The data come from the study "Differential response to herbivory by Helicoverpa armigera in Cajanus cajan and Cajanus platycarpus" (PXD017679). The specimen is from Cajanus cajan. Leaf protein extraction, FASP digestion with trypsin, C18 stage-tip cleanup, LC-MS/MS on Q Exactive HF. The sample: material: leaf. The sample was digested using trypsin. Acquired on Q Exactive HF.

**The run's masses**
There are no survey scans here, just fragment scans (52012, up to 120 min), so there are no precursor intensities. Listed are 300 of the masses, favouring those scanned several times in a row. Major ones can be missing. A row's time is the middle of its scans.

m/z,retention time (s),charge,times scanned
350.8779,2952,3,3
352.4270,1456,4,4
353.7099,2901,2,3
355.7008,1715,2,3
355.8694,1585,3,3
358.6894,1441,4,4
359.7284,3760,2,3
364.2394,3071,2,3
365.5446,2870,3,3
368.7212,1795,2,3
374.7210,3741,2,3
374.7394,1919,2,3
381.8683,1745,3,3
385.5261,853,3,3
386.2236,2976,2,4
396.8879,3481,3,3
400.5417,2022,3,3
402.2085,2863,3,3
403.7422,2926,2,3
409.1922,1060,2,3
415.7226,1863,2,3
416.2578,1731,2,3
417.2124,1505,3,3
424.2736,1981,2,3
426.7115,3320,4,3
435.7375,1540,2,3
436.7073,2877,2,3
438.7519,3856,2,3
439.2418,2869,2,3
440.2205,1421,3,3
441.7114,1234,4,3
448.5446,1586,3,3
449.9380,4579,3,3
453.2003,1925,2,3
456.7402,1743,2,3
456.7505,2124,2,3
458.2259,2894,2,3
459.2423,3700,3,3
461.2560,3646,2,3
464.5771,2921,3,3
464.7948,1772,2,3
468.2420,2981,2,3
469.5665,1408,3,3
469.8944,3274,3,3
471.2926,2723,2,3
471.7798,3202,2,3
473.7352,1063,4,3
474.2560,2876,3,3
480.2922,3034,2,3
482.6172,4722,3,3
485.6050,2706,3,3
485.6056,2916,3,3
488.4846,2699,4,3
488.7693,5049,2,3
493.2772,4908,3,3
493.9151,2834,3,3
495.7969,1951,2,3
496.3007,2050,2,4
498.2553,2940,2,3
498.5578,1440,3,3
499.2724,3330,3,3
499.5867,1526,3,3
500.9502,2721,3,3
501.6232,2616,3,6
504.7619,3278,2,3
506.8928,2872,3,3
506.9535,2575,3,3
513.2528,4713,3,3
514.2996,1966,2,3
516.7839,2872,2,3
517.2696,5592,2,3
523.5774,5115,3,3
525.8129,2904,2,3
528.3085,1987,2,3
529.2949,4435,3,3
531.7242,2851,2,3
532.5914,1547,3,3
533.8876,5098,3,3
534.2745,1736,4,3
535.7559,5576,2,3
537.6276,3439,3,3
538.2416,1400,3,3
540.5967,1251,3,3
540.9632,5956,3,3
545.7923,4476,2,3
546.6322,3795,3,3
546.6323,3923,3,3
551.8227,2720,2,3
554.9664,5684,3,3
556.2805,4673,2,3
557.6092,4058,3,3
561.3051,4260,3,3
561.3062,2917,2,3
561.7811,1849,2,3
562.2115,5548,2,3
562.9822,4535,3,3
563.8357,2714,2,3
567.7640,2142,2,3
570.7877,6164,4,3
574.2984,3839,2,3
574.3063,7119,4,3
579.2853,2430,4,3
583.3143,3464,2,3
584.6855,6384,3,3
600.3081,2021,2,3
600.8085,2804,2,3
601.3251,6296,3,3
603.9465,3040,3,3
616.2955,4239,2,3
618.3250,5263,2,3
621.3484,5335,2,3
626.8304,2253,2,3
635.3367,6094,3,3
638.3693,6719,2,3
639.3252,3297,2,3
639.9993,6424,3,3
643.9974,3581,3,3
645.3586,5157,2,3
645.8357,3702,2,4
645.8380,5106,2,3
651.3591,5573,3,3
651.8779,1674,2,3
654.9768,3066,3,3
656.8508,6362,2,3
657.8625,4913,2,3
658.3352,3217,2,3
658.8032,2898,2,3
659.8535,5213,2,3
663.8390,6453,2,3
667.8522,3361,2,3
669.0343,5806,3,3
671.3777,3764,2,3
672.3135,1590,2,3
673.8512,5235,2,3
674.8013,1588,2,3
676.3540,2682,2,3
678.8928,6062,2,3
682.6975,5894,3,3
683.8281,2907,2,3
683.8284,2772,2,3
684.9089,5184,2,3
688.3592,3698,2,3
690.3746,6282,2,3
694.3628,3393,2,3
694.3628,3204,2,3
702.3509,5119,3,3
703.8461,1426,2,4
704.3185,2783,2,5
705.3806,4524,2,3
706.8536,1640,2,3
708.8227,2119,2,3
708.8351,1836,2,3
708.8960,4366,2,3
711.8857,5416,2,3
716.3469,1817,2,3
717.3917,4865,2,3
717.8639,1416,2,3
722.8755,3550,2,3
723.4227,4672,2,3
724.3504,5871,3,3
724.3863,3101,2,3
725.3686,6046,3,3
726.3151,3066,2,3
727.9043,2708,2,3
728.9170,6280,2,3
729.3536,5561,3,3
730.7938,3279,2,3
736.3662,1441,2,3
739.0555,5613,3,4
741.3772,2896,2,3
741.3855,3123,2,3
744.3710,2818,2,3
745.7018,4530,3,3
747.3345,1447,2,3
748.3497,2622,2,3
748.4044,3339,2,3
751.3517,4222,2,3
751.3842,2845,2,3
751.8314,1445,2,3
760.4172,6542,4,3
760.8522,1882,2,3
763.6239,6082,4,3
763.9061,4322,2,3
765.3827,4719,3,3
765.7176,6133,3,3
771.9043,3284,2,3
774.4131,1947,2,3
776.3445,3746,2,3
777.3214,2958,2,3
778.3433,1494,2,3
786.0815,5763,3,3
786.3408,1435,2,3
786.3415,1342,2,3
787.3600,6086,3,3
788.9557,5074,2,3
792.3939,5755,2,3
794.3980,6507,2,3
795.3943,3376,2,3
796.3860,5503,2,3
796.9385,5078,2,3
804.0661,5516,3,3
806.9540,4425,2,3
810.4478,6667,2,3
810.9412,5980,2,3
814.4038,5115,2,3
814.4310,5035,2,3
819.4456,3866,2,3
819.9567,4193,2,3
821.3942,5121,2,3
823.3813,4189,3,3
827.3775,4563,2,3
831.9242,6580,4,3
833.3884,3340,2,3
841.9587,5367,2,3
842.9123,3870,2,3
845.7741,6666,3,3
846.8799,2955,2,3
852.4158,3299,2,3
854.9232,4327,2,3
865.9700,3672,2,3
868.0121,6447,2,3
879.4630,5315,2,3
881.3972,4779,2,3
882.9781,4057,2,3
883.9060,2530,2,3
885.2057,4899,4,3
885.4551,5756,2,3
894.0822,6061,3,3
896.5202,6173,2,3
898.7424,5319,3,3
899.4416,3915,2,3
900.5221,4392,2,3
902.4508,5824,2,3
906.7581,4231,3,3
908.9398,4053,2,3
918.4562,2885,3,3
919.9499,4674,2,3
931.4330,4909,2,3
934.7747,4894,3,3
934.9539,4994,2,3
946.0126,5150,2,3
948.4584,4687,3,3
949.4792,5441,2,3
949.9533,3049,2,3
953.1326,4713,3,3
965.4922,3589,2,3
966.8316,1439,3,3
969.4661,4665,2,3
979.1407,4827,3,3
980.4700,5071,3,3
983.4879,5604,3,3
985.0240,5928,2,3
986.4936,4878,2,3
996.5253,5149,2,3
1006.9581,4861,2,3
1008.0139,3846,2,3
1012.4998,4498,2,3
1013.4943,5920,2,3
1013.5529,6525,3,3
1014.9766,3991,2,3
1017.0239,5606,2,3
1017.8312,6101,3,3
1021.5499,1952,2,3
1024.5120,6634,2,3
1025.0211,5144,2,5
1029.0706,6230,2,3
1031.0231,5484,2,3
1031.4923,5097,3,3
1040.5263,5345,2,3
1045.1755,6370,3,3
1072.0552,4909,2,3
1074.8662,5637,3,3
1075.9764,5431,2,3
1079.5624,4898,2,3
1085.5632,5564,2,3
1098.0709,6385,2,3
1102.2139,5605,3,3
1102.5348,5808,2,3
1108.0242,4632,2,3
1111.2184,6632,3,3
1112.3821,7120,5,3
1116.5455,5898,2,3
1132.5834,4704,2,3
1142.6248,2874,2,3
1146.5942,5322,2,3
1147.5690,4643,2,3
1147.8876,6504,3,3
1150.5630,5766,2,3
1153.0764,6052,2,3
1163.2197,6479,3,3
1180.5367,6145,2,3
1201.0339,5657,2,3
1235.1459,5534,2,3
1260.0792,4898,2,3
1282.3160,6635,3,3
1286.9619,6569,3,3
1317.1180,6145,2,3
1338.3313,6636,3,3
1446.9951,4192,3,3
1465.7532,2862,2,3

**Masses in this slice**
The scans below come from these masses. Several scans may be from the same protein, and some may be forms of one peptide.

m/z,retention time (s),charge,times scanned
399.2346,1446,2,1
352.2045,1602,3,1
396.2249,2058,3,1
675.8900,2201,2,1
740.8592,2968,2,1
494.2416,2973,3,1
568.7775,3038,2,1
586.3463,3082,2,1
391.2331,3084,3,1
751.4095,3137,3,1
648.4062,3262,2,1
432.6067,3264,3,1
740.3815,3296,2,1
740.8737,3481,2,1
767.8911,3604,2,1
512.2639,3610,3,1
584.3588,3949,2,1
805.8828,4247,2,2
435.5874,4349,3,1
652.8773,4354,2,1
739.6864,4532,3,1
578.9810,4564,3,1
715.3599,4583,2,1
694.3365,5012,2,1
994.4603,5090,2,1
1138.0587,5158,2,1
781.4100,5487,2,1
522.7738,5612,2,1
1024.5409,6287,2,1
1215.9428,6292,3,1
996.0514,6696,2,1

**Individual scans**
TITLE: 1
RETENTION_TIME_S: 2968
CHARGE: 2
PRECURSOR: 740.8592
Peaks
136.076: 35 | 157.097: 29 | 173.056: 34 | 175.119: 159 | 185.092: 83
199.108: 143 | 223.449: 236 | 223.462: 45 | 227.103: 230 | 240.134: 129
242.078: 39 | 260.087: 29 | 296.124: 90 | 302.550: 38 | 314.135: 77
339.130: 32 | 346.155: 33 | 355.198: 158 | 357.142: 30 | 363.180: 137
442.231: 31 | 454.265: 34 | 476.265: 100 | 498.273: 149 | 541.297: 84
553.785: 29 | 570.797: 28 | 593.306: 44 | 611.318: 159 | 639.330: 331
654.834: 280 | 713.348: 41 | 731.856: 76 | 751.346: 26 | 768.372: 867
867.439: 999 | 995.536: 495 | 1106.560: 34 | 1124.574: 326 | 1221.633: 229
Top candidate: GDSPEKVEYIGMR
How sure: 99%
Ion assignments: immonium Y 136.076, int SP-CO 157.097, b2 173.056, y1 175.119, int SP 185.092, int PE-CO 199.108, int PE 227.103, b3-H2O 242.078, b3 260.087, int SPE-H2O 296.124, int SPE 314.135, b4-H2O 339.130, y3-NH3 346.155, int PEK 355.198, b4 357.142, y3 363.180, int SPEK 442.231, int PEKV 454.265, y4 476.265, y8^2 498.273, y9-H2O^2 553.785, y10^2 611.318, y5 639.330, y11^2 654.834, b7 713.348, p-H2O^2 731.856, y6-NH3 751.346, y6 768.372, y7 867.439, y8 995.536, y9-H2O 1106.560, y9 1124.574, y10 1221.633

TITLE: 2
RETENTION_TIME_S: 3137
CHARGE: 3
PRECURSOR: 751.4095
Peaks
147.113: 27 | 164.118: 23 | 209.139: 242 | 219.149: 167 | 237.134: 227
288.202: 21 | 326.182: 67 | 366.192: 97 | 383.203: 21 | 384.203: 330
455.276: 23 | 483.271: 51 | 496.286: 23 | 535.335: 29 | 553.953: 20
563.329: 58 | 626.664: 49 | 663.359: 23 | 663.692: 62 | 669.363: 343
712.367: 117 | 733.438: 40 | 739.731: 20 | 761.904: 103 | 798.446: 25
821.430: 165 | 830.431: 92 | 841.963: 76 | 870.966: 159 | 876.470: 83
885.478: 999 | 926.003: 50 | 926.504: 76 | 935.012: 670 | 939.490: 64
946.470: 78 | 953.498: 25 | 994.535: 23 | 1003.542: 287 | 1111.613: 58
Top candidate: FVHVSSAGVTRPERPGLDLSK
How sure: 90%
Ion assignments: y1 147.113, int VH-CO 209.139, a2 219.149, int VH 237.134, b3-H2O 366.192, int RPE 383.203, b3 384.203, a4 455.276, b4 483.271, y19^3 669.363, y15^2 798.446, b16-H2O^2 830.431, y16^2 841.963, y17-H2O^2 876.470, y17^2 885.478, y18-H2O^2 926.003, y18-NH3^2 926.504, y18^2 935.012, b18^2 953.498, y19-H2O^2 994.535, y19^2 1003.542, y10 1111.613

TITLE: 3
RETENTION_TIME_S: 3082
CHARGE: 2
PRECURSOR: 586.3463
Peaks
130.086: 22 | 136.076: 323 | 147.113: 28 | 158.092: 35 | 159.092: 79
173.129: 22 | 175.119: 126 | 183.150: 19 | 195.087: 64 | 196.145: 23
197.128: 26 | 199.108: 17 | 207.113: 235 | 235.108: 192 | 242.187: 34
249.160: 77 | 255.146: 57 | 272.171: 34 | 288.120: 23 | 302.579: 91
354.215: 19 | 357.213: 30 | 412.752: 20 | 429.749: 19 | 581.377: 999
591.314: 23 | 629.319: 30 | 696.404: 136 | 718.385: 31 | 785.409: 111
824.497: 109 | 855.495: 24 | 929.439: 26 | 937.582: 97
Top candidate: AYIKDPIVPR
How sure: 99%
Ion assignments: immonium Y 136.076, y1-NH3 158.092, y1 175.119, int VP 197.128, a2 207.113, b2 235.108, int IK 242.187, y2-NH3 255.146, y2 272.171, y3-NH3 354.215, int IKD 357.213, y7^2 412.752, y5 581.377, b5 591.314, y6 696.404, y7 824.497, y8 937.582

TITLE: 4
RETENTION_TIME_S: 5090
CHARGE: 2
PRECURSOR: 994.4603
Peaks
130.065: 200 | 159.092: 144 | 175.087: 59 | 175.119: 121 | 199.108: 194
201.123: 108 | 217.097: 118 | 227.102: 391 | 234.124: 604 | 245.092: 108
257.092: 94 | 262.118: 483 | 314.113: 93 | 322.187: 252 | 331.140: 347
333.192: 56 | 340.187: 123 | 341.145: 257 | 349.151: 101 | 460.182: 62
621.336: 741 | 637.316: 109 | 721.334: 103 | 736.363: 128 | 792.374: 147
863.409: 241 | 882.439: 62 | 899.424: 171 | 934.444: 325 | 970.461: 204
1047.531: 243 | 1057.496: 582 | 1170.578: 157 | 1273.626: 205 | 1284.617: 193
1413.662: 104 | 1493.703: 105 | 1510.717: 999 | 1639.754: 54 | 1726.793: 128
Top candidate: NFSEPENLSAYDGLEFR
How sure: 99%
Ion assignments: y1 175.119, int EP-CO 199.108, int LS 201.123, int EP 227.102, a2 234.124, b2-NH3 245.092, b2 262.118, y2 322.187, b3-H2O 331.140, int PEN 341.145, b3 349.151, b4-H2O 460.182, y5 621.336, y6 736.363, y7 899.424, y8 970.461, y9 1057.496, y10 1170.578, y11 1284.617, y12 1413.662, y13-NH3 1493.703, y13 1510.717, y14 1639.754, y15 1726.793

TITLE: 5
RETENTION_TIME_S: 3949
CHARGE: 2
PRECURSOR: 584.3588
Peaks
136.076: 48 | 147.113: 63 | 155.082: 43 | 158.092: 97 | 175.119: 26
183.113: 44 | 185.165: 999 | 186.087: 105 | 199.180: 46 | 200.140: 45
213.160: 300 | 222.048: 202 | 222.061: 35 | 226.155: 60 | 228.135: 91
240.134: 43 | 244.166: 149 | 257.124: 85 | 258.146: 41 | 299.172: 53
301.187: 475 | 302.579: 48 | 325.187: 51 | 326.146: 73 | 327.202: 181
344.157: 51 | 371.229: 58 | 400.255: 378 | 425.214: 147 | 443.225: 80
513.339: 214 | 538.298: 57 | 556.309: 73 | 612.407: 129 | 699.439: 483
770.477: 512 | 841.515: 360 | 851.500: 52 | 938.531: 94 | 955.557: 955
Top candidate: VINAASVIVGPK
How sure: 99%
Ion assignments: y1 147.113, int GP 155.082, int NA-CO 158.092, a2 185.165, int NA 186.087, int IN-CO 200.140, b2 213.160, y2-H2O 226.155, int IN 228.135, int ASV-H2O 240.134, y2 244.166, int NAA 257.124, int ASV 258.146, int INA 299.172, y3 301.187, b3 327.202, int NAAS 344.157, int ASVI 371.229, y4 400.255, y5 513.339, b6-H2O 538.298, b6 556.309, y6 612.407, y7 699.439, y8 770.477, y9 841.515, y10-NH3 938.531, y10 955.557

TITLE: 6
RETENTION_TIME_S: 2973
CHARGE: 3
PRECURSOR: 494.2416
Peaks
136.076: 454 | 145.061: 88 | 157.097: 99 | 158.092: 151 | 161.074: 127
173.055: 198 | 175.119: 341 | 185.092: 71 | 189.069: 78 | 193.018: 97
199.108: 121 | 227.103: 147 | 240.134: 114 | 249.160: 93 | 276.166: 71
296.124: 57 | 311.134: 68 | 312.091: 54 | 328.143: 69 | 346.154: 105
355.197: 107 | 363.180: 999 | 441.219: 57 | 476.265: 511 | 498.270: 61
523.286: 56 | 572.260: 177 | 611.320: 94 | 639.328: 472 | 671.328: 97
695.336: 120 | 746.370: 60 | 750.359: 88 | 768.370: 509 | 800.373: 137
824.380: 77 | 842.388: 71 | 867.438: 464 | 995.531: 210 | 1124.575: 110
Same neutral mass as scan 1, at another charge and at about the same time. Recurring here: that scan's y4, y5, y6, y7, y8, y8^2, y9 and y10^2.
Top candidate: GDSPEKVEYIGMR
How sure: 99%
Ion assignments: immonium Y 136.076, a2 145.061, int SP-CO 157.097, y1-NH3 158.092, int GM-CO 161.074, b2 173.055, y1 175.119, int SP 185.092, int GM 189.069, int PE-CO 199.108, int PE 227.103, y3-NH3 346.154, int PEK 355.197, y3 363.180, y4 476.265, y8^2 498.270, y10^2 611.320, y5 639.328, b7-H2O 695.336, int PEKVEY 746.370, y6-H2O 750.359, y6 768.370, b8-H2O 824.380, b8 842.388, y7 867.438, y8 995.531, y9 1124.575

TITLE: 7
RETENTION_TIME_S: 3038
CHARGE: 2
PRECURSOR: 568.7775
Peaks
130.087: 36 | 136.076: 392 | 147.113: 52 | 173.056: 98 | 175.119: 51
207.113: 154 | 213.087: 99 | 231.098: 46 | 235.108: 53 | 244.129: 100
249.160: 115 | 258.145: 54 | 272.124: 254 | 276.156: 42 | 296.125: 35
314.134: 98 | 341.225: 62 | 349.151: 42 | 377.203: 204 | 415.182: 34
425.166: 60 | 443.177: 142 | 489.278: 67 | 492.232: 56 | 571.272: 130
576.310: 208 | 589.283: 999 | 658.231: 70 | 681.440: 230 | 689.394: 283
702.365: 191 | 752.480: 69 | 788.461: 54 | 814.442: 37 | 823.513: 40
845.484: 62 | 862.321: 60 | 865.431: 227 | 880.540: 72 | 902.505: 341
Top candidate: DGVYIPDTEK
How sure: 99%
Ion assignments: y1-NH3 130.087, immonium Y 136.076, y1 147.113, b2 173.056, int PD 213.087, int TE 231.098, a3 244.129, y2-H2O 258.145, b3 272.124, y2 276.156, int PDT-H2O 296.125, int PDT 314.134, y3 377.203, int PDTE 443.177, y4 492.232, y5-H2O 571.272, y5 589.283, y6 702.365, y7 865.431
Probably co-isolated: AYGGVLSGSAVR (2+, m/z 568.81): y1 175.119, b2 235.108, b4 349.151, y5 489.278, y6 576.310, y7 689.394, y8 788.461, y9 845.484, y10 902.505

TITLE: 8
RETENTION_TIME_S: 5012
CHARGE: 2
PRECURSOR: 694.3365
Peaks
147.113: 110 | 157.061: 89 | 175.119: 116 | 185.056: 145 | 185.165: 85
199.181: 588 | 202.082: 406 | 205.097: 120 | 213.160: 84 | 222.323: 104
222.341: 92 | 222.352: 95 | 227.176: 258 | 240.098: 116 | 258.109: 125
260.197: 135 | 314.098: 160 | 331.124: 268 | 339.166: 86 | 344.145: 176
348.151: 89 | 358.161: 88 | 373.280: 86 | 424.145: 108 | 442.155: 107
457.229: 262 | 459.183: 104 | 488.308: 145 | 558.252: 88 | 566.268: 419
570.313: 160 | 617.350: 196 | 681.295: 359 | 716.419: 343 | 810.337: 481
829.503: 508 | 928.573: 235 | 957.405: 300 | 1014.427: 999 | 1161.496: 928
Top candidate: LLFGFEDNNYR
How sure: 99%
Ion assignments: y1 175.119, a2 199.181, int FG 205.097, b2 227.176, y4 566.268, y5 681.295, y6 810.337, y7 957.405, y8 1014.427, y9 1161.496

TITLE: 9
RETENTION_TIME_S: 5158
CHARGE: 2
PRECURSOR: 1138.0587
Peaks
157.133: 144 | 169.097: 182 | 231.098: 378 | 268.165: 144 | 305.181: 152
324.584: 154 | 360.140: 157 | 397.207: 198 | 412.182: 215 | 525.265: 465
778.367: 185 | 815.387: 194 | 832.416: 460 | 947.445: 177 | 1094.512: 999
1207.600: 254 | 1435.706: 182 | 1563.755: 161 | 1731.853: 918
Top candidate: ALTEEPAGADLIFDQGDNITGK
How sure: 90%
Ion assignments: a2 157.133, int PA 169.097, int TE 231.098, b3-H2O 268.165, y3 305.181, int TEE 360.140, b4-H2O 397.207, int PAGAD 412.182, int PAGADL 525.265, y8-NH3 815.387, y8 832.416, y9 947.445, y10 1094.512, y11 1207.600, y13 1435.706, y15 1563.755, y17 1731.853

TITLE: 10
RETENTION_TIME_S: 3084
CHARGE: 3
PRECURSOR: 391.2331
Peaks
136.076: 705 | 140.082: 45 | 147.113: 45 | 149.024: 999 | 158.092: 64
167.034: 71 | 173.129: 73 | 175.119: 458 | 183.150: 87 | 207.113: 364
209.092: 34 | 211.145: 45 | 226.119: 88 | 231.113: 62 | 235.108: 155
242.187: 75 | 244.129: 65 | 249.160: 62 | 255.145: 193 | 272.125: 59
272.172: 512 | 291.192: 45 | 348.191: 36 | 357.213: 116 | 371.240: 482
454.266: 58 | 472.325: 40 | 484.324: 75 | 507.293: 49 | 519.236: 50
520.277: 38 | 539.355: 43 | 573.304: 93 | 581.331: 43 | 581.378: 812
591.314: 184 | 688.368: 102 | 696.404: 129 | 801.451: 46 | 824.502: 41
The same neutral mass as scan 3, at another charge and at about the same time. The peaks in common include that scan's b2, b5, y1, y2, y5, y6 and y7.
Top candidate: AYIKDPIVPR
How sure: 99%
Ion assignments: immonium Y 136.076, y1-NH3 158.092, y1 175.119, int PI-CO 183.150, a2 207.113, int PI 211.145, b2 235.108, int IK 242.187, int KD 244.129, y2-NH3 255.145, y2 272.172, y5^2 291.192, b3 348.191, int IKD 357.213, y3 371.240, int IKDP 454.266, y4 484.324, int YIKD 520.277, b5-H2O 573.304, y5 581.378, b5 591.314, b6 688.368, y6 696.404, b7 801.451, y7 824.502

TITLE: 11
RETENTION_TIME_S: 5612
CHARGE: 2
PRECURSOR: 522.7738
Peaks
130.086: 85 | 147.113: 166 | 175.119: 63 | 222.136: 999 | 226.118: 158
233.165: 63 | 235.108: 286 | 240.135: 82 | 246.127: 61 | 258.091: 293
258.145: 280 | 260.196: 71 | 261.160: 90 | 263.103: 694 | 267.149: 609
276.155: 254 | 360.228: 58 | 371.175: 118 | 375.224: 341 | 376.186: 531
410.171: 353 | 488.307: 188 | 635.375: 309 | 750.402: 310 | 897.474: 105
Top candidate: FFDFLVEK
How sure: 99%
Ion assignments: y1-NH3 130.086, y1 147.113, int FL-CO 233.165, int FD-CO 235.108, y2-H2O 258.145, int FL 261.160, int FD 263.103, a2 267.149, y2 276.155, int FLV 360.228, y3 375.224, int DFL 376.186, b3 410.171, y4 488.307, y5 635.375, y6 750.402, y7 897.474

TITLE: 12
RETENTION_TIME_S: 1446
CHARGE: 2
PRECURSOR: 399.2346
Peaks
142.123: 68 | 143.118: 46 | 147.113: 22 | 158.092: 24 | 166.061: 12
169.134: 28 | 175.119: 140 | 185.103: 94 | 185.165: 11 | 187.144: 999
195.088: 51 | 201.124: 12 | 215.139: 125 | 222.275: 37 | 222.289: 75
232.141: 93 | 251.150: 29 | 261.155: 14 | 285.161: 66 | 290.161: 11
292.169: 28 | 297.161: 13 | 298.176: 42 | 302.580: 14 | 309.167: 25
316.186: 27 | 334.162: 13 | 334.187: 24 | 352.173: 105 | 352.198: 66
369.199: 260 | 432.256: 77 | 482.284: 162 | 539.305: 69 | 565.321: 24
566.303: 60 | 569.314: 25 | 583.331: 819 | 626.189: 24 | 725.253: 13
Top candidate: TITIHGR
How sure: 99%
Ion assignments: y1-NH3 158.092, y1 175.119, a2 187.144, int HG 195.088, b2 215.139, y2 232.141, int IH 251.150, y5^2 292.169, b3-H2O 298.176, b3 316.186, int TIH-H2O 334.187, y3-NH3 352.173, int TIH 352.198, y3 369.199, y4 482.284, y5-H2O 565.321, y5-NH3 566.303, y5 583.331

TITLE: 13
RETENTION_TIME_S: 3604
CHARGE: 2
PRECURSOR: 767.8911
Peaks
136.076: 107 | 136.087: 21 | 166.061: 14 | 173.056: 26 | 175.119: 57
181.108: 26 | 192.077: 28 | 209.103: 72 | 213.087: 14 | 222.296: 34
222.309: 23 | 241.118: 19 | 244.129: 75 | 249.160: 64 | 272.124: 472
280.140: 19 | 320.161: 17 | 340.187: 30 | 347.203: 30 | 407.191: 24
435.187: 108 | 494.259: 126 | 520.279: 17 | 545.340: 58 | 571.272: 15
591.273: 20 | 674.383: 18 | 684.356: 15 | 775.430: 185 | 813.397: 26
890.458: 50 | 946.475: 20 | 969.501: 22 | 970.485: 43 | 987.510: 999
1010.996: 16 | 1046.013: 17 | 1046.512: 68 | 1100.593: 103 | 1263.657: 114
Relative to scan 7, the neutral mass is about 398.23 Da heavier. Recurring here: scan 7's b2 and b3. Moved by the same mass: scan 7's y1 to 545.340 (y4 here), y2 to 674.383 (y5 here), y3 to 775.430 (y6 here), y4 to 890.458 (y7 here), y5 to 987.510 (y8 here).
Top candidate: DGVYIPDTEKLER
How sure: 99%
Ion assignments: immonium Y 136.076, b2 173.056, y1 175.119, int PD 213.087, a3 244.129, b3 272.124, int GVY 320.161, a4 407.191, b4 435.187, y8^2 494.259, y4 545.340, int PDTEK 571.272, y5 674.383, int PDTEKL 684.356, y6 775.430, y7 890.458, y8-H2O 969.501, y8-NH3 970.485, y8 987.510, y9 1100.593, y10 1263.657

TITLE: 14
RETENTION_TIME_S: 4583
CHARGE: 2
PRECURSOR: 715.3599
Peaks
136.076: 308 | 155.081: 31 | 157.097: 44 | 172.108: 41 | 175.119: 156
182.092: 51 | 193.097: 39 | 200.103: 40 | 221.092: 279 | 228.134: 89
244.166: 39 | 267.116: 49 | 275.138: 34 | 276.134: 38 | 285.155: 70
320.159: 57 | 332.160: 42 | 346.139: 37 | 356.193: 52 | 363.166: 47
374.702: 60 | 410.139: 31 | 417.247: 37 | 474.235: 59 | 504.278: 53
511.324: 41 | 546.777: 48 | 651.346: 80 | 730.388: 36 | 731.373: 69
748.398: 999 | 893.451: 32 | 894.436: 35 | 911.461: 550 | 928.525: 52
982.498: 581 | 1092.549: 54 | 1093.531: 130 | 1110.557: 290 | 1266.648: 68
Top candidate: YGVQAYPFSIER
How sure: 99%
Ion assignments: immonium Y 136.076, int GV 157.097, int QA-CO 172.108, y1 175.119, a2 193.097, int QA 200.103, b2 221.092, int VQ 228.134, int GVQ 285.155, b3 320.159, int AYP 332.160, int GVQA 356.193, int QAY 363.166, y6^2 374.702, y3 417.247, y4 504.278, y9-H2O^2 546.777, y5 651.346, y6-H2O 730.388, y6-NH3 731.373, y6 748.398, y7-H2O 893.451, y7-NH3 894.436, y7 911.461, y8 982.498, y9-H2O 1092.549, y9-NH3 1093.531, y9 1110.557, y11 1266.648

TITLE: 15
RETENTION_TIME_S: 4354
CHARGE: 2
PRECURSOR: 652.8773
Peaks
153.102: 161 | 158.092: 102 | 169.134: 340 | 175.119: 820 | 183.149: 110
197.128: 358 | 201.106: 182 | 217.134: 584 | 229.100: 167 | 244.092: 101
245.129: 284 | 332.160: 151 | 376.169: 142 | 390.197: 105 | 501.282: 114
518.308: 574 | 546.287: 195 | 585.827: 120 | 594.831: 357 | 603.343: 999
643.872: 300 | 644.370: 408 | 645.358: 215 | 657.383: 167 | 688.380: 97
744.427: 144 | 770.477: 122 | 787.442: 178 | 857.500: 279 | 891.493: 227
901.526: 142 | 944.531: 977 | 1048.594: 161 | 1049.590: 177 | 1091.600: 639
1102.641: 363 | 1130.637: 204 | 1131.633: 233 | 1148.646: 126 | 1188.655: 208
Top candidate: VPFSSLRPVFR
How sure: 90%
Ion assignments: y1-NH3 158.092, a2 169.134, y1 175.119, b2 197.128, int PF-CO 217.134, int PF 245.129, int PFS 332.160, y4-NH3 501.282, y4 518.308, y10-NH3^2 594.831, y10^2 603.343, p-H2O^2 643.872, p-NH3^2 644.370, y5-NH3 657.383, int PFSSLR 688.380, b7 787.442, y7-NH3 857.500, y8-NH3 944.531, y9-NH3 1091.600, a10 1102.641, b10 1130.637, b10 13C 1131.633, y10-NH3 1188.655

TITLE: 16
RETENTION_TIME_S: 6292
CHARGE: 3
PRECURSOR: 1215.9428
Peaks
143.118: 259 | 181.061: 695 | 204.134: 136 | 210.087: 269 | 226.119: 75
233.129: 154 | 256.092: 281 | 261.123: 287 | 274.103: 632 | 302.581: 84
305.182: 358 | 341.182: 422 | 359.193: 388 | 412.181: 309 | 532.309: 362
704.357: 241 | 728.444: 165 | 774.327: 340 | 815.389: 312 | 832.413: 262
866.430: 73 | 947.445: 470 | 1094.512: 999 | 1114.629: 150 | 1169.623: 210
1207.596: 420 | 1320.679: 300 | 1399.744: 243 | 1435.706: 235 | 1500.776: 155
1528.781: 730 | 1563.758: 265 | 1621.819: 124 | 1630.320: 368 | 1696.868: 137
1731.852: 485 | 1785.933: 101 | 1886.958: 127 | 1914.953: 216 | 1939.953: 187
Against scan 9, this peptide measures about 1370.70 Da heavier. Recurring here: scan 9's y3, y8, y9, y10, y11, y13, y15 and y17.
Top candidate: ESGIPYVIVRPC[+57.0215]ALTEEPAGADLIFDQGDNITGK
How sure: 90%
Ion assignments: y2 204.134, int PAG 226.119, int PY-CO 233.129, b3-H2O 256.092, int PY 261.123, b3 274.103, y3 305.182, int PAGAD 412.181, y5 532.309, y7 704.357, int PYVIVR 728.444, y8-NH3 815.389, y8 832.413, y17^2 866.430, y9 947.445, y10 1094.512, b10 1114.629, y11 1207.596, y12 1320.679, y13 1435.706, y15 1563.758, y30-NH3^2 1621.819, y30^2 1630.320, y17 1731.852, b16 1785.933, a17 1886.958, b17 1914.953

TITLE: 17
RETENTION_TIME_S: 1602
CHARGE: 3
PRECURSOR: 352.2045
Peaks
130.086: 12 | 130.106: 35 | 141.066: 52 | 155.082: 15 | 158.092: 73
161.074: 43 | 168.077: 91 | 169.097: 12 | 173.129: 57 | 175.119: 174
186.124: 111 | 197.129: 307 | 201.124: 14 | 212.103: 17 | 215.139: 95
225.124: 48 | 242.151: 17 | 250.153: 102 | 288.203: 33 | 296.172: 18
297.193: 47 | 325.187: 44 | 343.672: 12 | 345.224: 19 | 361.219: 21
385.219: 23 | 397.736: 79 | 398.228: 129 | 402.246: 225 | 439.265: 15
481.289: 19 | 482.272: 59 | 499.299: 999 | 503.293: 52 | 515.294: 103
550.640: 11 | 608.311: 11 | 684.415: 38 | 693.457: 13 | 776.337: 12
Top candidate: ELQGKPGGLR
How sure: 99%
Ion assignments: int PG 155.082, y1-NH3 158.092, y1 175.119, int GK 186.124, int PGG 212.103, a2 215.139, b2-H2O 225.124, int LQ 242.151, y5^2 250.153, y2 288.203, int PGGL 325.187, y3 345.224, y4-NH3 385.219, y8-NH3^2 398.228, y4 402.246, y5-NH3 482.272, y5 499.299, y7 684.415

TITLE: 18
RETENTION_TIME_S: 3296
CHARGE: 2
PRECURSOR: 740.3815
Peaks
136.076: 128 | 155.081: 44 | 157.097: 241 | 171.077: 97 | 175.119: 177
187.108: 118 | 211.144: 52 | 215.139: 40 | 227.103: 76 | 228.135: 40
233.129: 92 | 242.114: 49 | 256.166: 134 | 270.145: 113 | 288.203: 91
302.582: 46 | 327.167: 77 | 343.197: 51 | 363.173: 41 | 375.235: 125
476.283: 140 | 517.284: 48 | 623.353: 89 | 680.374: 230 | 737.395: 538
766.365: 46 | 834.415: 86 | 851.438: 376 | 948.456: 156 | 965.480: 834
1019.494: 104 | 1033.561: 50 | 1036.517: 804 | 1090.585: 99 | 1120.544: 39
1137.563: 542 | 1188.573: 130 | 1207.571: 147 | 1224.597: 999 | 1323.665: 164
Top candidate: GVVSTANNGGFTSIR
How sure: 99%
Ion assignments: b2 157.097, y1 175.119, int VS 187.108, b3 256.166, y2 288.203, b4 343.197, y3 375.235, y4 476.283, y5 623.353, y6 680.374, y7 737.395, y8-NH3 834.415, y8 851.438, y9-NH3 948.456, y9 965.480, y10-NH3 1019.494, y10 1036.517, y11-NH3 1120.544, y11 1137.563, y12-NH3 1207.571, y12 1224.597, y13 1323.665

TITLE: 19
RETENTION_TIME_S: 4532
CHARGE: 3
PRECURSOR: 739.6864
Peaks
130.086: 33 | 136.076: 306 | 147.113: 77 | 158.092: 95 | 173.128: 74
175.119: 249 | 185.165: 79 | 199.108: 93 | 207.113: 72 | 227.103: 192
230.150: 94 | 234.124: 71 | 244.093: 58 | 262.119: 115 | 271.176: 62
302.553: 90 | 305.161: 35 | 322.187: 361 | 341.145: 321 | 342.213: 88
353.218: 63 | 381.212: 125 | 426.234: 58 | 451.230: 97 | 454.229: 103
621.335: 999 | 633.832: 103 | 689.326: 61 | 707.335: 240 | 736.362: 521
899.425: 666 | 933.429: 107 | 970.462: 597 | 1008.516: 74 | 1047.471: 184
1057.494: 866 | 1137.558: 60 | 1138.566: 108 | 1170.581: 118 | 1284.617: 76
Compared with scan 4, this peptide measures about 229.13 Da heavier. Recurring here: scan 4's y2, y5, y6, y7, y8, y9, y10 and y11.
Top candidate: TKNFSEPENLSAYDGLEFR
How sure: 99%
Ion assignments: immonium Y 136.076, y1-NH3 158.092, y1 175.119, int EP-CO 199.108, int EP 227.103, b2 230.150, int NF-CO 234.124, int EN 244.093, int NF 262.119, y2-NH3 305.161, y2 322.187, int PEN 341.145, y3 451.230, int PENL 454.229, y5 621.335, b6-H2O 689.326, b6 707.335, y6 736.362, y7 899.425, b8 933.429, y8 970.462, b9 1047.471, y9 1057.494, y10 1170.581, y11 1284.617

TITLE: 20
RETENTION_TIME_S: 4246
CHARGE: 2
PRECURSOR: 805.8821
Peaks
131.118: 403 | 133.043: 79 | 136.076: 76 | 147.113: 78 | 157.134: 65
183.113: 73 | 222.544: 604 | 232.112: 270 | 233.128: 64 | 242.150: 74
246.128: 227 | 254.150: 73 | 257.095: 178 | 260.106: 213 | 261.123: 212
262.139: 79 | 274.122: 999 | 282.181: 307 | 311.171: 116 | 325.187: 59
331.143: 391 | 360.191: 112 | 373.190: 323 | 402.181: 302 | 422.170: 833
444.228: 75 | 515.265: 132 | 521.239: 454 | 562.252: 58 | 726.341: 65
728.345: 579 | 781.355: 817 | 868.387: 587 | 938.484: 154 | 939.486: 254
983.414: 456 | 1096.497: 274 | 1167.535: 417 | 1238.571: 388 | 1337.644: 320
Top candidate: IC[+57.0215]VAALDSPYVC[+57.0215]DK
How sure: 99%
Ion assignments: immonium C(cam) 133.043, immonium Y 136.076, y1 147.113, int C[+57.0215]V-CO 232.112, int PY-CO 233.128, int VAA 242.150, a2 246.128, int C[+57.0215]V 260.106, int PY 261.123, y2 262.139, b2 274.122, int C[+57.0215]VA 331.143, int PYV 360.191, b3 373.190, int C[+57.0215]VAA 402.181, y3 422.170, b4 444.228, b5 515.265, y4 521.239, y6 781.355, y7 868.387, y8 983.414, y9 1096.497, y10 1167.535, y11 1238.571, y12 1337.644

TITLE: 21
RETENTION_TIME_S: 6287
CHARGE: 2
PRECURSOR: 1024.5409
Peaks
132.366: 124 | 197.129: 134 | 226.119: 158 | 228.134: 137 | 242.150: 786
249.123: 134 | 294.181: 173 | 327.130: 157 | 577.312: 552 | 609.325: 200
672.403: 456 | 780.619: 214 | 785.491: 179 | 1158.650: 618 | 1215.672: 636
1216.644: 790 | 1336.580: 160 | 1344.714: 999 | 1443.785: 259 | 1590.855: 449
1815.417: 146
Top candidate: LNETFVEGPFELPVSTIR
How sure: 90%
Ion assignments: int PV 197.129, b2 228.134, int TF 249.123, y6 672.403, y7 785.491, y10 1158.650, y11 1215.672, y12 1344.714, y13 1443.785, y14 1590.855

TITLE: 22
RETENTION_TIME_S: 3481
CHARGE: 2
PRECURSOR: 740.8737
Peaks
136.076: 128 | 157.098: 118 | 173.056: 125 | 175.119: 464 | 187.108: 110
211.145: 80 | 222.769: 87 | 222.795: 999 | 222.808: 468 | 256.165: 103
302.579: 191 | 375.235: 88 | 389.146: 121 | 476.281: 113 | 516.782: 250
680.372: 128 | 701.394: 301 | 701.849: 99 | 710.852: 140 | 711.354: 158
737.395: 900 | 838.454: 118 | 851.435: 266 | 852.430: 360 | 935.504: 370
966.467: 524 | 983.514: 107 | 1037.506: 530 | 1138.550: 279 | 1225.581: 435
Relative to scan 18, the neutral mass is about 0.98 Da heavier. Recurring here: that scan's b2, b3, y1, y3, y4, y6 and y7. Moved by the same mass: scan 18's y8 to 852.430, y9 to 966.467, y10 to 1037.506, y11 to 1138.550, y12 to 1225.581.
Top candidate: GVVSTANN[+0.9840]GGFTSIR
How sure: 80%
Could also be: GVVSTAN[+0.9840]NGGFTSIR (15%)
Ion assignments (top candidate): b2 157.098, int N[+0.9840]G 173.056, y1 175.119, int VS 187.108, b3 256.165, y3 375.235, y4 476.281, y6 680.372, y7 737.395, y8 852.430, y9 966.467, y10 1037.506, y11 1138.550, y12 1225.581

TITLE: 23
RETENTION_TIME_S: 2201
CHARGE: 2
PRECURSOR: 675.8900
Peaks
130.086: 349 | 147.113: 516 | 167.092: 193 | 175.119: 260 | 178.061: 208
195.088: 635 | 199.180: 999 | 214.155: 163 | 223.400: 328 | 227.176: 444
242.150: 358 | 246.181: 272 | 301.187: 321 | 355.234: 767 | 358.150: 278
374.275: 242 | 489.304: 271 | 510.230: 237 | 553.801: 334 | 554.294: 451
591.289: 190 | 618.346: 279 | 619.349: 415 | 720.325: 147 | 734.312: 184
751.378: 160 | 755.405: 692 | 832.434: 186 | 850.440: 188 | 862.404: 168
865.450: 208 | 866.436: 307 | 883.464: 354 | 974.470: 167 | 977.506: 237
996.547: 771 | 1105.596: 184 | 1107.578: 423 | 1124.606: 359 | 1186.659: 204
Top candidate: LLQLQHEDKVK
How sure: 99%
Ion assignments: y1-NH3 130.086, y1 147.113, a2 199.180, int LQ-CO 214.155, b2 227.176, int LQ 242.150, y2 246.181, b3 355.234, y3 374.275, y4 489.304, int HEDK 510.230, y9-H2O^2 553.801, y9-NH3^2 554.294, y5 618.346, y10^2 619.349, y6 755.405, y7-H2O 865.450, y7-NH3 866.436, y7 883.464, b8 977.506, y8 996.547, b9 1105.596, y9-NH3 1107.578, y9 1124.606, b10-H2O 1186.659

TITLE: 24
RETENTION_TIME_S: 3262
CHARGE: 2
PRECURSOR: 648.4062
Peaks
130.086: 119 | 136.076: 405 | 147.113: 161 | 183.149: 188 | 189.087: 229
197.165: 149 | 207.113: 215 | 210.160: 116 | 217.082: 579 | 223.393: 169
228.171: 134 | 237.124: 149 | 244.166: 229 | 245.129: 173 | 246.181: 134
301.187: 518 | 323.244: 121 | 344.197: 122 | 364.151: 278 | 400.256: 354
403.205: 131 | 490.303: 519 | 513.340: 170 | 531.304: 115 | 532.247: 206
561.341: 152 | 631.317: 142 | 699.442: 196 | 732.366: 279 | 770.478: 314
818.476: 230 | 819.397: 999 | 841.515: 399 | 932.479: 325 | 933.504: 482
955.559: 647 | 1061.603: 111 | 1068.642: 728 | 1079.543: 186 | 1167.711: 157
Compared with scan 5, this peptide measures about 128.09 Da heavier. Recurring here: scan 5's y2, y3, y4, y5, y7, y8, y9 and y10.
Top candidate: KVINAASVIVGPK
How sure: 99%
Ion assignments: y1-NH3 130.086, y1 147.113, b2-H2O 210.160, b2 228.171, y2 244.166, y3 301.187, b3-H2O 323.244, y4 400.256, y5 513.340, y7 699.442, y8 770.478, y9 841.515, y10 955.559, y11 1068.642, y12 1167.711

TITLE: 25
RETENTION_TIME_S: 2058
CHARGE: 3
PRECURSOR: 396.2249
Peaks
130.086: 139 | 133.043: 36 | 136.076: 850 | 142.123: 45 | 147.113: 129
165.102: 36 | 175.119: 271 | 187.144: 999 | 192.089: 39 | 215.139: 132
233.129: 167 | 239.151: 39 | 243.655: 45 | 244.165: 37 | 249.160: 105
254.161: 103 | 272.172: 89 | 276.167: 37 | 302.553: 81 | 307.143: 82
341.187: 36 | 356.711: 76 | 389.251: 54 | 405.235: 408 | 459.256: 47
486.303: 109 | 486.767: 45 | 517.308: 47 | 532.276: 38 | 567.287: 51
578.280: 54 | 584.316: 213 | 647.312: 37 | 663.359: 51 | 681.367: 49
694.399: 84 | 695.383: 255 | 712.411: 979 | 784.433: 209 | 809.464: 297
Top candidate: TLYPPRPTNK
How sure: 99%
Ion assignments: y1-NH3 130.086, immonium Y 136.076, y1 147.113, a2 187.144, b2 215.139, int PR 254.161, y6^2 356.711, y7^2 405.235, y4 459.256, y8^2 486.767, int PPRPTN 663.359, y6-H2O 694.399, y6-NH3 695.383, y6 712.411, y7 809.464

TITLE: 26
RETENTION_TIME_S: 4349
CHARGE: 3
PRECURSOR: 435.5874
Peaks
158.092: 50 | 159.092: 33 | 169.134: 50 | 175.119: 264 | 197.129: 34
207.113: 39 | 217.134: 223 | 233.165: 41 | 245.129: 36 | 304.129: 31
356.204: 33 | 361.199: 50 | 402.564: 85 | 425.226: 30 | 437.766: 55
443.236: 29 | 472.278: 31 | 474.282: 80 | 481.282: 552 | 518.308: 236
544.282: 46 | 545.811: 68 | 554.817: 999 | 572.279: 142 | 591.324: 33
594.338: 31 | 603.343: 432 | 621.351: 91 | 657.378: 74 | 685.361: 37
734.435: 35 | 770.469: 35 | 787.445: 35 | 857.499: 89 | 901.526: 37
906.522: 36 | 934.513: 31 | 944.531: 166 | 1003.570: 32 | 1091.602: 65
The same neutral mass as scan 15, in a different charge state and at about the same time. Recurring here: scan 15's b2, b7, y1, y4 and y10^2.
Top candidate: VPFSSLRPVFR
How sure: 99%
Ion assignments: y1-NH3 158.092, a2 169.134, y1 175.119, b2 197.129, int PF-CO 217.134, int PF 245.129, y10^3 402.564, y7^2 437.766, y8-H2O^2 472.278, y8^2 481.282, y4 518.308, y9-H2O^2 545.811, y9^2 554.817, y10-H2O^2 594.338, y10^2 603.343, y5-NH3 657.378, y6-NH3 770.469, b7 787.445, y7-NH3 857.499, y8-NH3 944.531, y9-NH3 1091.602
Probably co-isolated: RAQSELFIWR (3+, m/z 435.91): b3 356.204, y2 361.199, b4 443.236, y3 474.282, b5 572.279, y4 621.351, b6 685.361, y5 734.435

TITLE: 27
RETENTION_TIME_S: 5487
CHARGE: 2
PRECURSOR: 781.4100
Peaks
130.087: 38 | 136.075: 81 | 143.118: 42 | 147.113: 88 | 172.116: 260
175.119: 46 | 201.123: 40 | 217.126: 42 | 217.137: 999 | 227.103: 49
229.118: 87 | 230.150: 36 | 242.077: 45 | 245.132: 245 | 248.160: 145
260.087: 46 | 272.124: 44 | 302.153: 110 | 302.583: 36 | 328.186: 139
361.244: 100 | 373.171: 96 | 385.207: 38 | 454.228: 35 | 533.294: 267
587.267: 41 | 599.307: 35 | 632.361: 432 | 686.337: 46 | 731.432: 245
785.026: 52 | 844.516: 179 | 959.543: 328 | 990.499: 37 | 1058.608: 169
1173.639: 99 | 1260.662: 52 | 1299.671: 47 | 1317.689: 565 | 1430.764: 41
Top candidate: MLGSDVDLVVGDITK
How sure: 99%
Ion assignments: y1-NH3 130.087, y1 147.113, int DL-CO 201.123, a2 217.137, int DL 229.118, y2-H2O 230.150, int GSD-H2O 242.077, b2 245.132, y2 248.160, int GSD 260.087, int VGD 272.124, b3 302.153, int VDL 328.186, y3 361.244, int LGSD 373.171, int VGDI 385.207, y5 533.294, y6 632.361, y7 731.432, y8 844.516, y9 959.543, y10 1058.608, y11 1173.639, y12 1260.662, y13-H2O 1299.671, y13 1317.689, y14 1430.764

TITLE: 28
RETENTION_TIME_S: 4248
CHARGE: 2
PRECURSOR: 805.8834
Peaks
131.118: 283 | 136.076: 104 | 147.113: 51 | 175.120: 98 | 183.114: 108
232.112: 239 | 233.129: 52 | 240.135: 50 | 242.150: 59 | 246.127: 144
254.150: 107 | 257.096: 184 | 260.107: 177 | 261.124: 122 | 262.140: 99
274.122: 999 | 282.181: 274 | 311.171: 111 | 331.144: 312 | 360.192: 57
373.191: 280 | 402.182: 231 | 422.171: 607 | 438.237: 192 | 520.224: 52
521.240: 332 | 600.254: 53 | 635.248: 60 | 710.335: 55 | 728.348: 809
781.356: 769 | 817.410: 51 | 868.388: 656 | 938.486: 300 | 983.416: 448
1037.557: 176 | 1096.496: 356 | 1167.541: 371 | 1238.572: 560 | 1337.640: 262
The same precursor as scan 20 and at about the same time. The peaks in common include that scan's y4, y6, y7, y8, y9, y10, y11 and y12.
Top candidate: IC[+57.0215]VAALDSPYVC[+57.0215]DK
How sure: 99%
Ion assignments: immonium Y 136.076, y1 147.113, int C[+57.0215]V-CO 232.112, int PY-CO 233.129, int VAA 242.150, a2 246.127, int C[+57.0215]V 260.107, int PY 261.124, y2 262.140, b2 274.122, int C[+57.0215]VA 331.144, int PYV 360.192, b3 373.191, int C[+57.0215]VAA 402.182, y3 422.171, int PYVC[+57.0215] 520.224, y4 521.240, int PYVC[+57.0215]D 635.248, y6 781.356, y7 868.388, y8 983.416, y9 1096.496, y10 1167.541, y11 1238.572, y12 1337.640

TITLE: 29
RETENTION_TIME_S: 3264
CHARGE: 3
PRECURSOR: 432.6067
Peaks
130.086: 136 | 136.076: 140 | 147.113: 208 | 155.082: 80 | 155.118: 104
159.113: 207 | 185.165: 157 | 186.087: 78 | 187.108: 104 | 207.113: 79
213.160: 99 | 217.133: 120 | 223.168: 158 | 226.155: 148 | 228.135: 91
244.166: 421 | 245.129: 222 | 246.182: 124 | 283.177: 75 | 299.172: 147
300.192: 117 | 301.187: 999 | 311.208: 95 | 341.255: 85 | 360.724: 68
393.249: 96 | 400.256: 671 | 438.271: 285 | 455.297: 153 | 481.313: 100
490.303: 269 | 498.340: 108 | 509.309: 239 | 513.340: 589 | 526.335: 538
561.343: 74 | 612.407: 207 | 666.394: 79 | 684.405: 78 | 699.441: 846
Same neutral mass as scan 24, in a different charge state and at about the same time. Shared peaks include scan 24's y1, y2, y3, y4, y5 and y7.
Top candidate: KVINAASVIVGPK
How sure: 99%
Ion assignments: y1-NH3 130.086, y1 147.113, int GP 155.082, int SV-CO 159.113, int VI-CO 185.165, int NA 186.087, int SV 187.108, int VI 213.160, y2-H2O 226.155, int IN 228.135, y2 244.166, y3-H2O 283.177, int INA 299.172, int SVI 300.192, y3 301.187, b3 341.255, y4 400.256, b4-NH3 438.271, b4 455.297, a5 498.340, b5-NH3 509.309, y5 513.340, b5 526.335, y6 612.407, b7-H2O 666.394, b7 684.405, y7 699.441

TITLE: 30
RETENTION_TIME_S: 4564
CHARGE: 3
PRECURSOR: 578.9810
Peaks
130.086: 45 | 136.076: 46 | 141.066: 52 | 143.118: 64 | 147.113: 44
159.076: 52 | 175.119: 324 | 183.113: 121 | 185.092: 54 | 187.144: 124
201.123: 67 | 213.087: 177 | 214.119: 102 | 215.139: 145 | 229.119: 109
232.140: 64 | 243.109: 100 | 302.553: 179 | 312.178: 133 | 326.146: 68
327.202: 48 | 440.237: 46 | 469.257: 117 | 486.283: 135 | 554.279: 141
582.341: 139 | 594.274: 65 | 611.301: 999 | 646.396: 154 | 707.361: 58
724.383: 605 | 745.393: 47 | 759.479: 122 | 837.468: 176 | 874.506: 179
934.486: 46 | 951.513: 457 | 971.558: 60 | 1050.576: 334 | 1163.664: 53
Top candidate: LDNQTLVNLLGNQHR
How sure: 99%
Ion assignments: y1 175.119, int TL-CO 187.144, a2 201.123, int VN 214.119, int TL 215.139, b2 229.119, int NQ 243.109, y2 312.178, int LVN 327.202, y3 440.237, y4 554.279, y10^2 582.341, y5-NH3 594.274, y5 611.301, y6-NH3 707.361, y6 724.383, y13-NH3^2 745.393, y7 837.468, y8-NH3 934.486, y8 951.513, y9 1050.576, y10 1163.664
Probably co-isolated: GEPDIGMLVVK (2+, m/z 579.31): y1 147.113, y6 646.396, y7 759.479, y8 874.506, y9 971.558

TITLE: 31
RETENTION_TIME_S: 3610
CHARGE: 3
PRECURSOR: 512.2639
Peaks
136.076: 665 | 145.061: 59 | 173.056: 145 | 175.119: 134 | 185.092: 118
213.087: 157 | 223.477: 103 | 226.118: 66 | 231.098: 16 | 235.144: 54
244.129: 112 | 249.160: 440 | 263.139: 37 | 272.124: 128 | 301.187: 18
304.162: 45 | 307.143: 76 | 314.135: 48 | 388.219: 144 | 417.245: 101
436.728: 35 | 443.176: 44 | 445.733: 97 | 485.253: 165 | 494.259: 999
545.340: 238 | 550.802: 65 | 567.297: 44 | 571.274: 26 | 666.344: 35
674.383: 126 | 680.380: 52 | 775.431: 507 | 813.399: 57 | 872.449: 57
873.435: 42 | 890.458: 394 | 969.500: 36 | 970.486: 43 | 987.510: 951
The same neutral mass as scan 13, in a different charge state and at about the same time. The peaks in common include scan 13's b3, y1, y4, y5, y6, y7, y8 and y8^2.
Top candidate: DGVYIPDTEKLER
How sure: 99%
Ion assignments: immonium Y 136.076, a2 145.061, b2 173.056, y1 175.119, int PD-CO 185.092, int PD 213.087, int TE 231.098, int VY-CO 235.144, a3 244.129, int VY 263.139, b3 272.124, y2 304.162, int PDT 314.135, y6^2 388.219, y3 417.245, y7-H2O^2 436.728, int PDTE 443.176, y7^2 445.733, y8-H2O^2 485.253, y8^2 494.259, y4 545.340, y9^2 550.802, int PDTEK 571.274, y5 674.383, y6 775.431, y7-H2O 872.449, y7-NH3 873.435, y7 890.458, y8-H2O 969.500, y8-NH3 970.486, y8 987.510

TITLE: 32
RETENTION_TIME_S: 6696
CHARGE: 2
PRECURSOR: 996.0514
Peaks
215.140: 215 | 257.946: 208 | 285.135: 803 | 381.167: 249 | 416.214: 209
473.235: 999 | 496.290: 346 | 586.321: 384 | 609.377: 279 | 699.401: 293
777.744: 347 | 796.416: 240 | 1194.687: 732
Top candidate: HFNVQGIPWLVIIGPDGK via the M+1 peak
How sure: 90%
Ion assignments: b2 285.135, b3-H2O 381.167, y4 416.214, y5 473.235, int PWLV 496.290, y6 586.321, int PWLVI 609.377, y7 699.401, b7 796.416, y11 1194.687

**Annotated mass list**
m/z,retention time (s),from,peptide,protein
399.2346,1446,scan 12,TITIHGR,protein-disulfide reductase (A0A151TCK6)
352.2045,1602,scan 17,ELQGKPGGLR,Stress regulated protein (A0A151R531)
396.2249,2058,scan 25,TLYPPRPTNK,DUF642 domain-containing protein (A0A151TZH1)
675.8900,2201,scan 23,LLQLQHEDKVK,protein-disulfide reductase (A0A151TCK6)
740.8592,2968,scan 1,GDSPEKVEYIGMR,NAD(P)-binding domain-containing protein (A0A151R149)
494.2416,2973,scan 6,GDSPEKVEYIGMR,NAD(P)-binding domain-containing protein (A0A151R149)
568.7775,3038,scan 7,DGVYIPDTEK,"Chlorophyll a-b binding protein, chloroplastic (A0A151T249)"
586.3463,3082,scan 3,AYIKDPIVPR,NAD(P)-binding domain-containing protein (A0A151R149)
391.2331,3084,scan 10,AYIKDPIVPR,NAD(P)-binding domain-containing protein (A0A151R149)
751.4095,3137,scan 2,FVHVSSAGVTRPERPGLDLSK,NAD(P)-binding domain-containing protein (A0A151R149)
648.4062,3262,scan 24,KVINAASVIVGPK,NAD(P)-binding domain-containing protein (A0A151R149)
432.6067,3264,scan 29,KVINAASVIVGPK,NAD(P)-binding domain-containing protein (A0A151R149)
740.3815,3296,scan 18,GVVSTANNGGFTSIR,NAD(P)-binding domain-containing protein (A0A151R149)
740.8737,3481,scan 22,GVVSTANN[+0.9840]GGFTSIR (site uncertain),NAD(P)-binding domain-containing protein (A0A151R149)
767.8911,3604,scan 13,DGVYIPDTEKLER,"Chlorophyll a-b binding protein, chloroplastic (A0A151T249)"
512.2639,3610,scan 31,DGVYIPDTEKLER,"Chlorophyll a-b binding protein, chloroplastic (A0A151T249)"
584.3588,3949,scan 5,VINAASVIVGPK,NAD(P)-binding domain-containing protein (A0A151R149)
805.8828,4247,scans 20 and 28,IC[+57.0215]VAALDSPYVC[+57.0215]DK,NAD(P)-binding domain-containing protein (A0A151R149)
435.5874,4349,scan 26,VPFSSLRPVFR,NAD(P)-binding domain-containing protein (A0A151R149)
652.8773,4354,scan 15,VPFSSLRPVFR,NAD(P)-binding domain-containing protein (A0A151R149)
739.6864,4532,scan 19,TKNFSEPENLSAYDGLEFR,NAD(P)-binding domain-containing protein (A0A151R149)
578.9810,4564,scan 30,LDNQTLVNLLGNQHR,protein-disulfide reductase (A0A151TCK6)
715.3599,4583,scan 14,YGVQAYPFSIER,protein-disulfide reductase (A0A151TCK6)
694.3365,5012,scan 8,LLFGFEDNNYR,NAD(P)-binding domain-containing protein (A0A151R149)
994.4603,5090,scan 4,NFSEPENLSAYDGLEFR,NAD(P)-binding domain-containing protein (A0A151R149)
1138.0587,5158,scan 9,ALTEEPAGADLIFDQGDNITGK,NAD(P)-binding domain-containing protein (A0A151R149)
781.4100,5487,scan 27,MLGSDVDLVVGDITK,NAD(P)-binding domain-containing protein (A0A151R149)
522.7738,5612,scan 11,FFDFLVEK,NAD(P)-binding domain-containing protein (A0A151R149)
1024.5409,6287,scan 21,LNETFVEGPFELPVSTIR,NAD(P)-binding domain-containing protein (A0A151R149)
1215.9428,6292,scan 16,ESGIPYVIVRPC[+57.0215]ALTEEPAGADLIFDQGDNITGK,NAD(P)-binding domain-containing protein (A0A151R149)
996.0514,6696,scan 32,HFNVQGIPWLVIIGPDGK via the M+1 peak,protein-disulfide reductase (A0A151TCK6)

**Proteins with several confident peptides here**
- Scans 1, 2, 3, 4, 5, 6, 8, 9, 10, 11, 15, 16, 18, 19, 20, 21, 22, 24, 26, 27, 28 and 29: 16 peptides of NAD(P)-binding domain-containing protein (KK1_042549, A0A151R149). These scans cover residues 99-106, 164-178, 192-204, 227-239, 256-266, 304-337, 376-386, 412-460, 487-520 and 529-542 of its 593 residues.
- Scans 7, 13 and 31: 2 peptides of Chlorophyll a-b binding protein, chloroplastic (KK1_023557, A0A151T249). These scans cover residues 161-173 of its 208 residues.
- Scans 12, 14, 23, 30 and 32: 5 peptides of protein-disulfide reductase (KK1_019387, A0A151TCK6). These scans cover residues 120-157 and 258-282 of its 391 residues.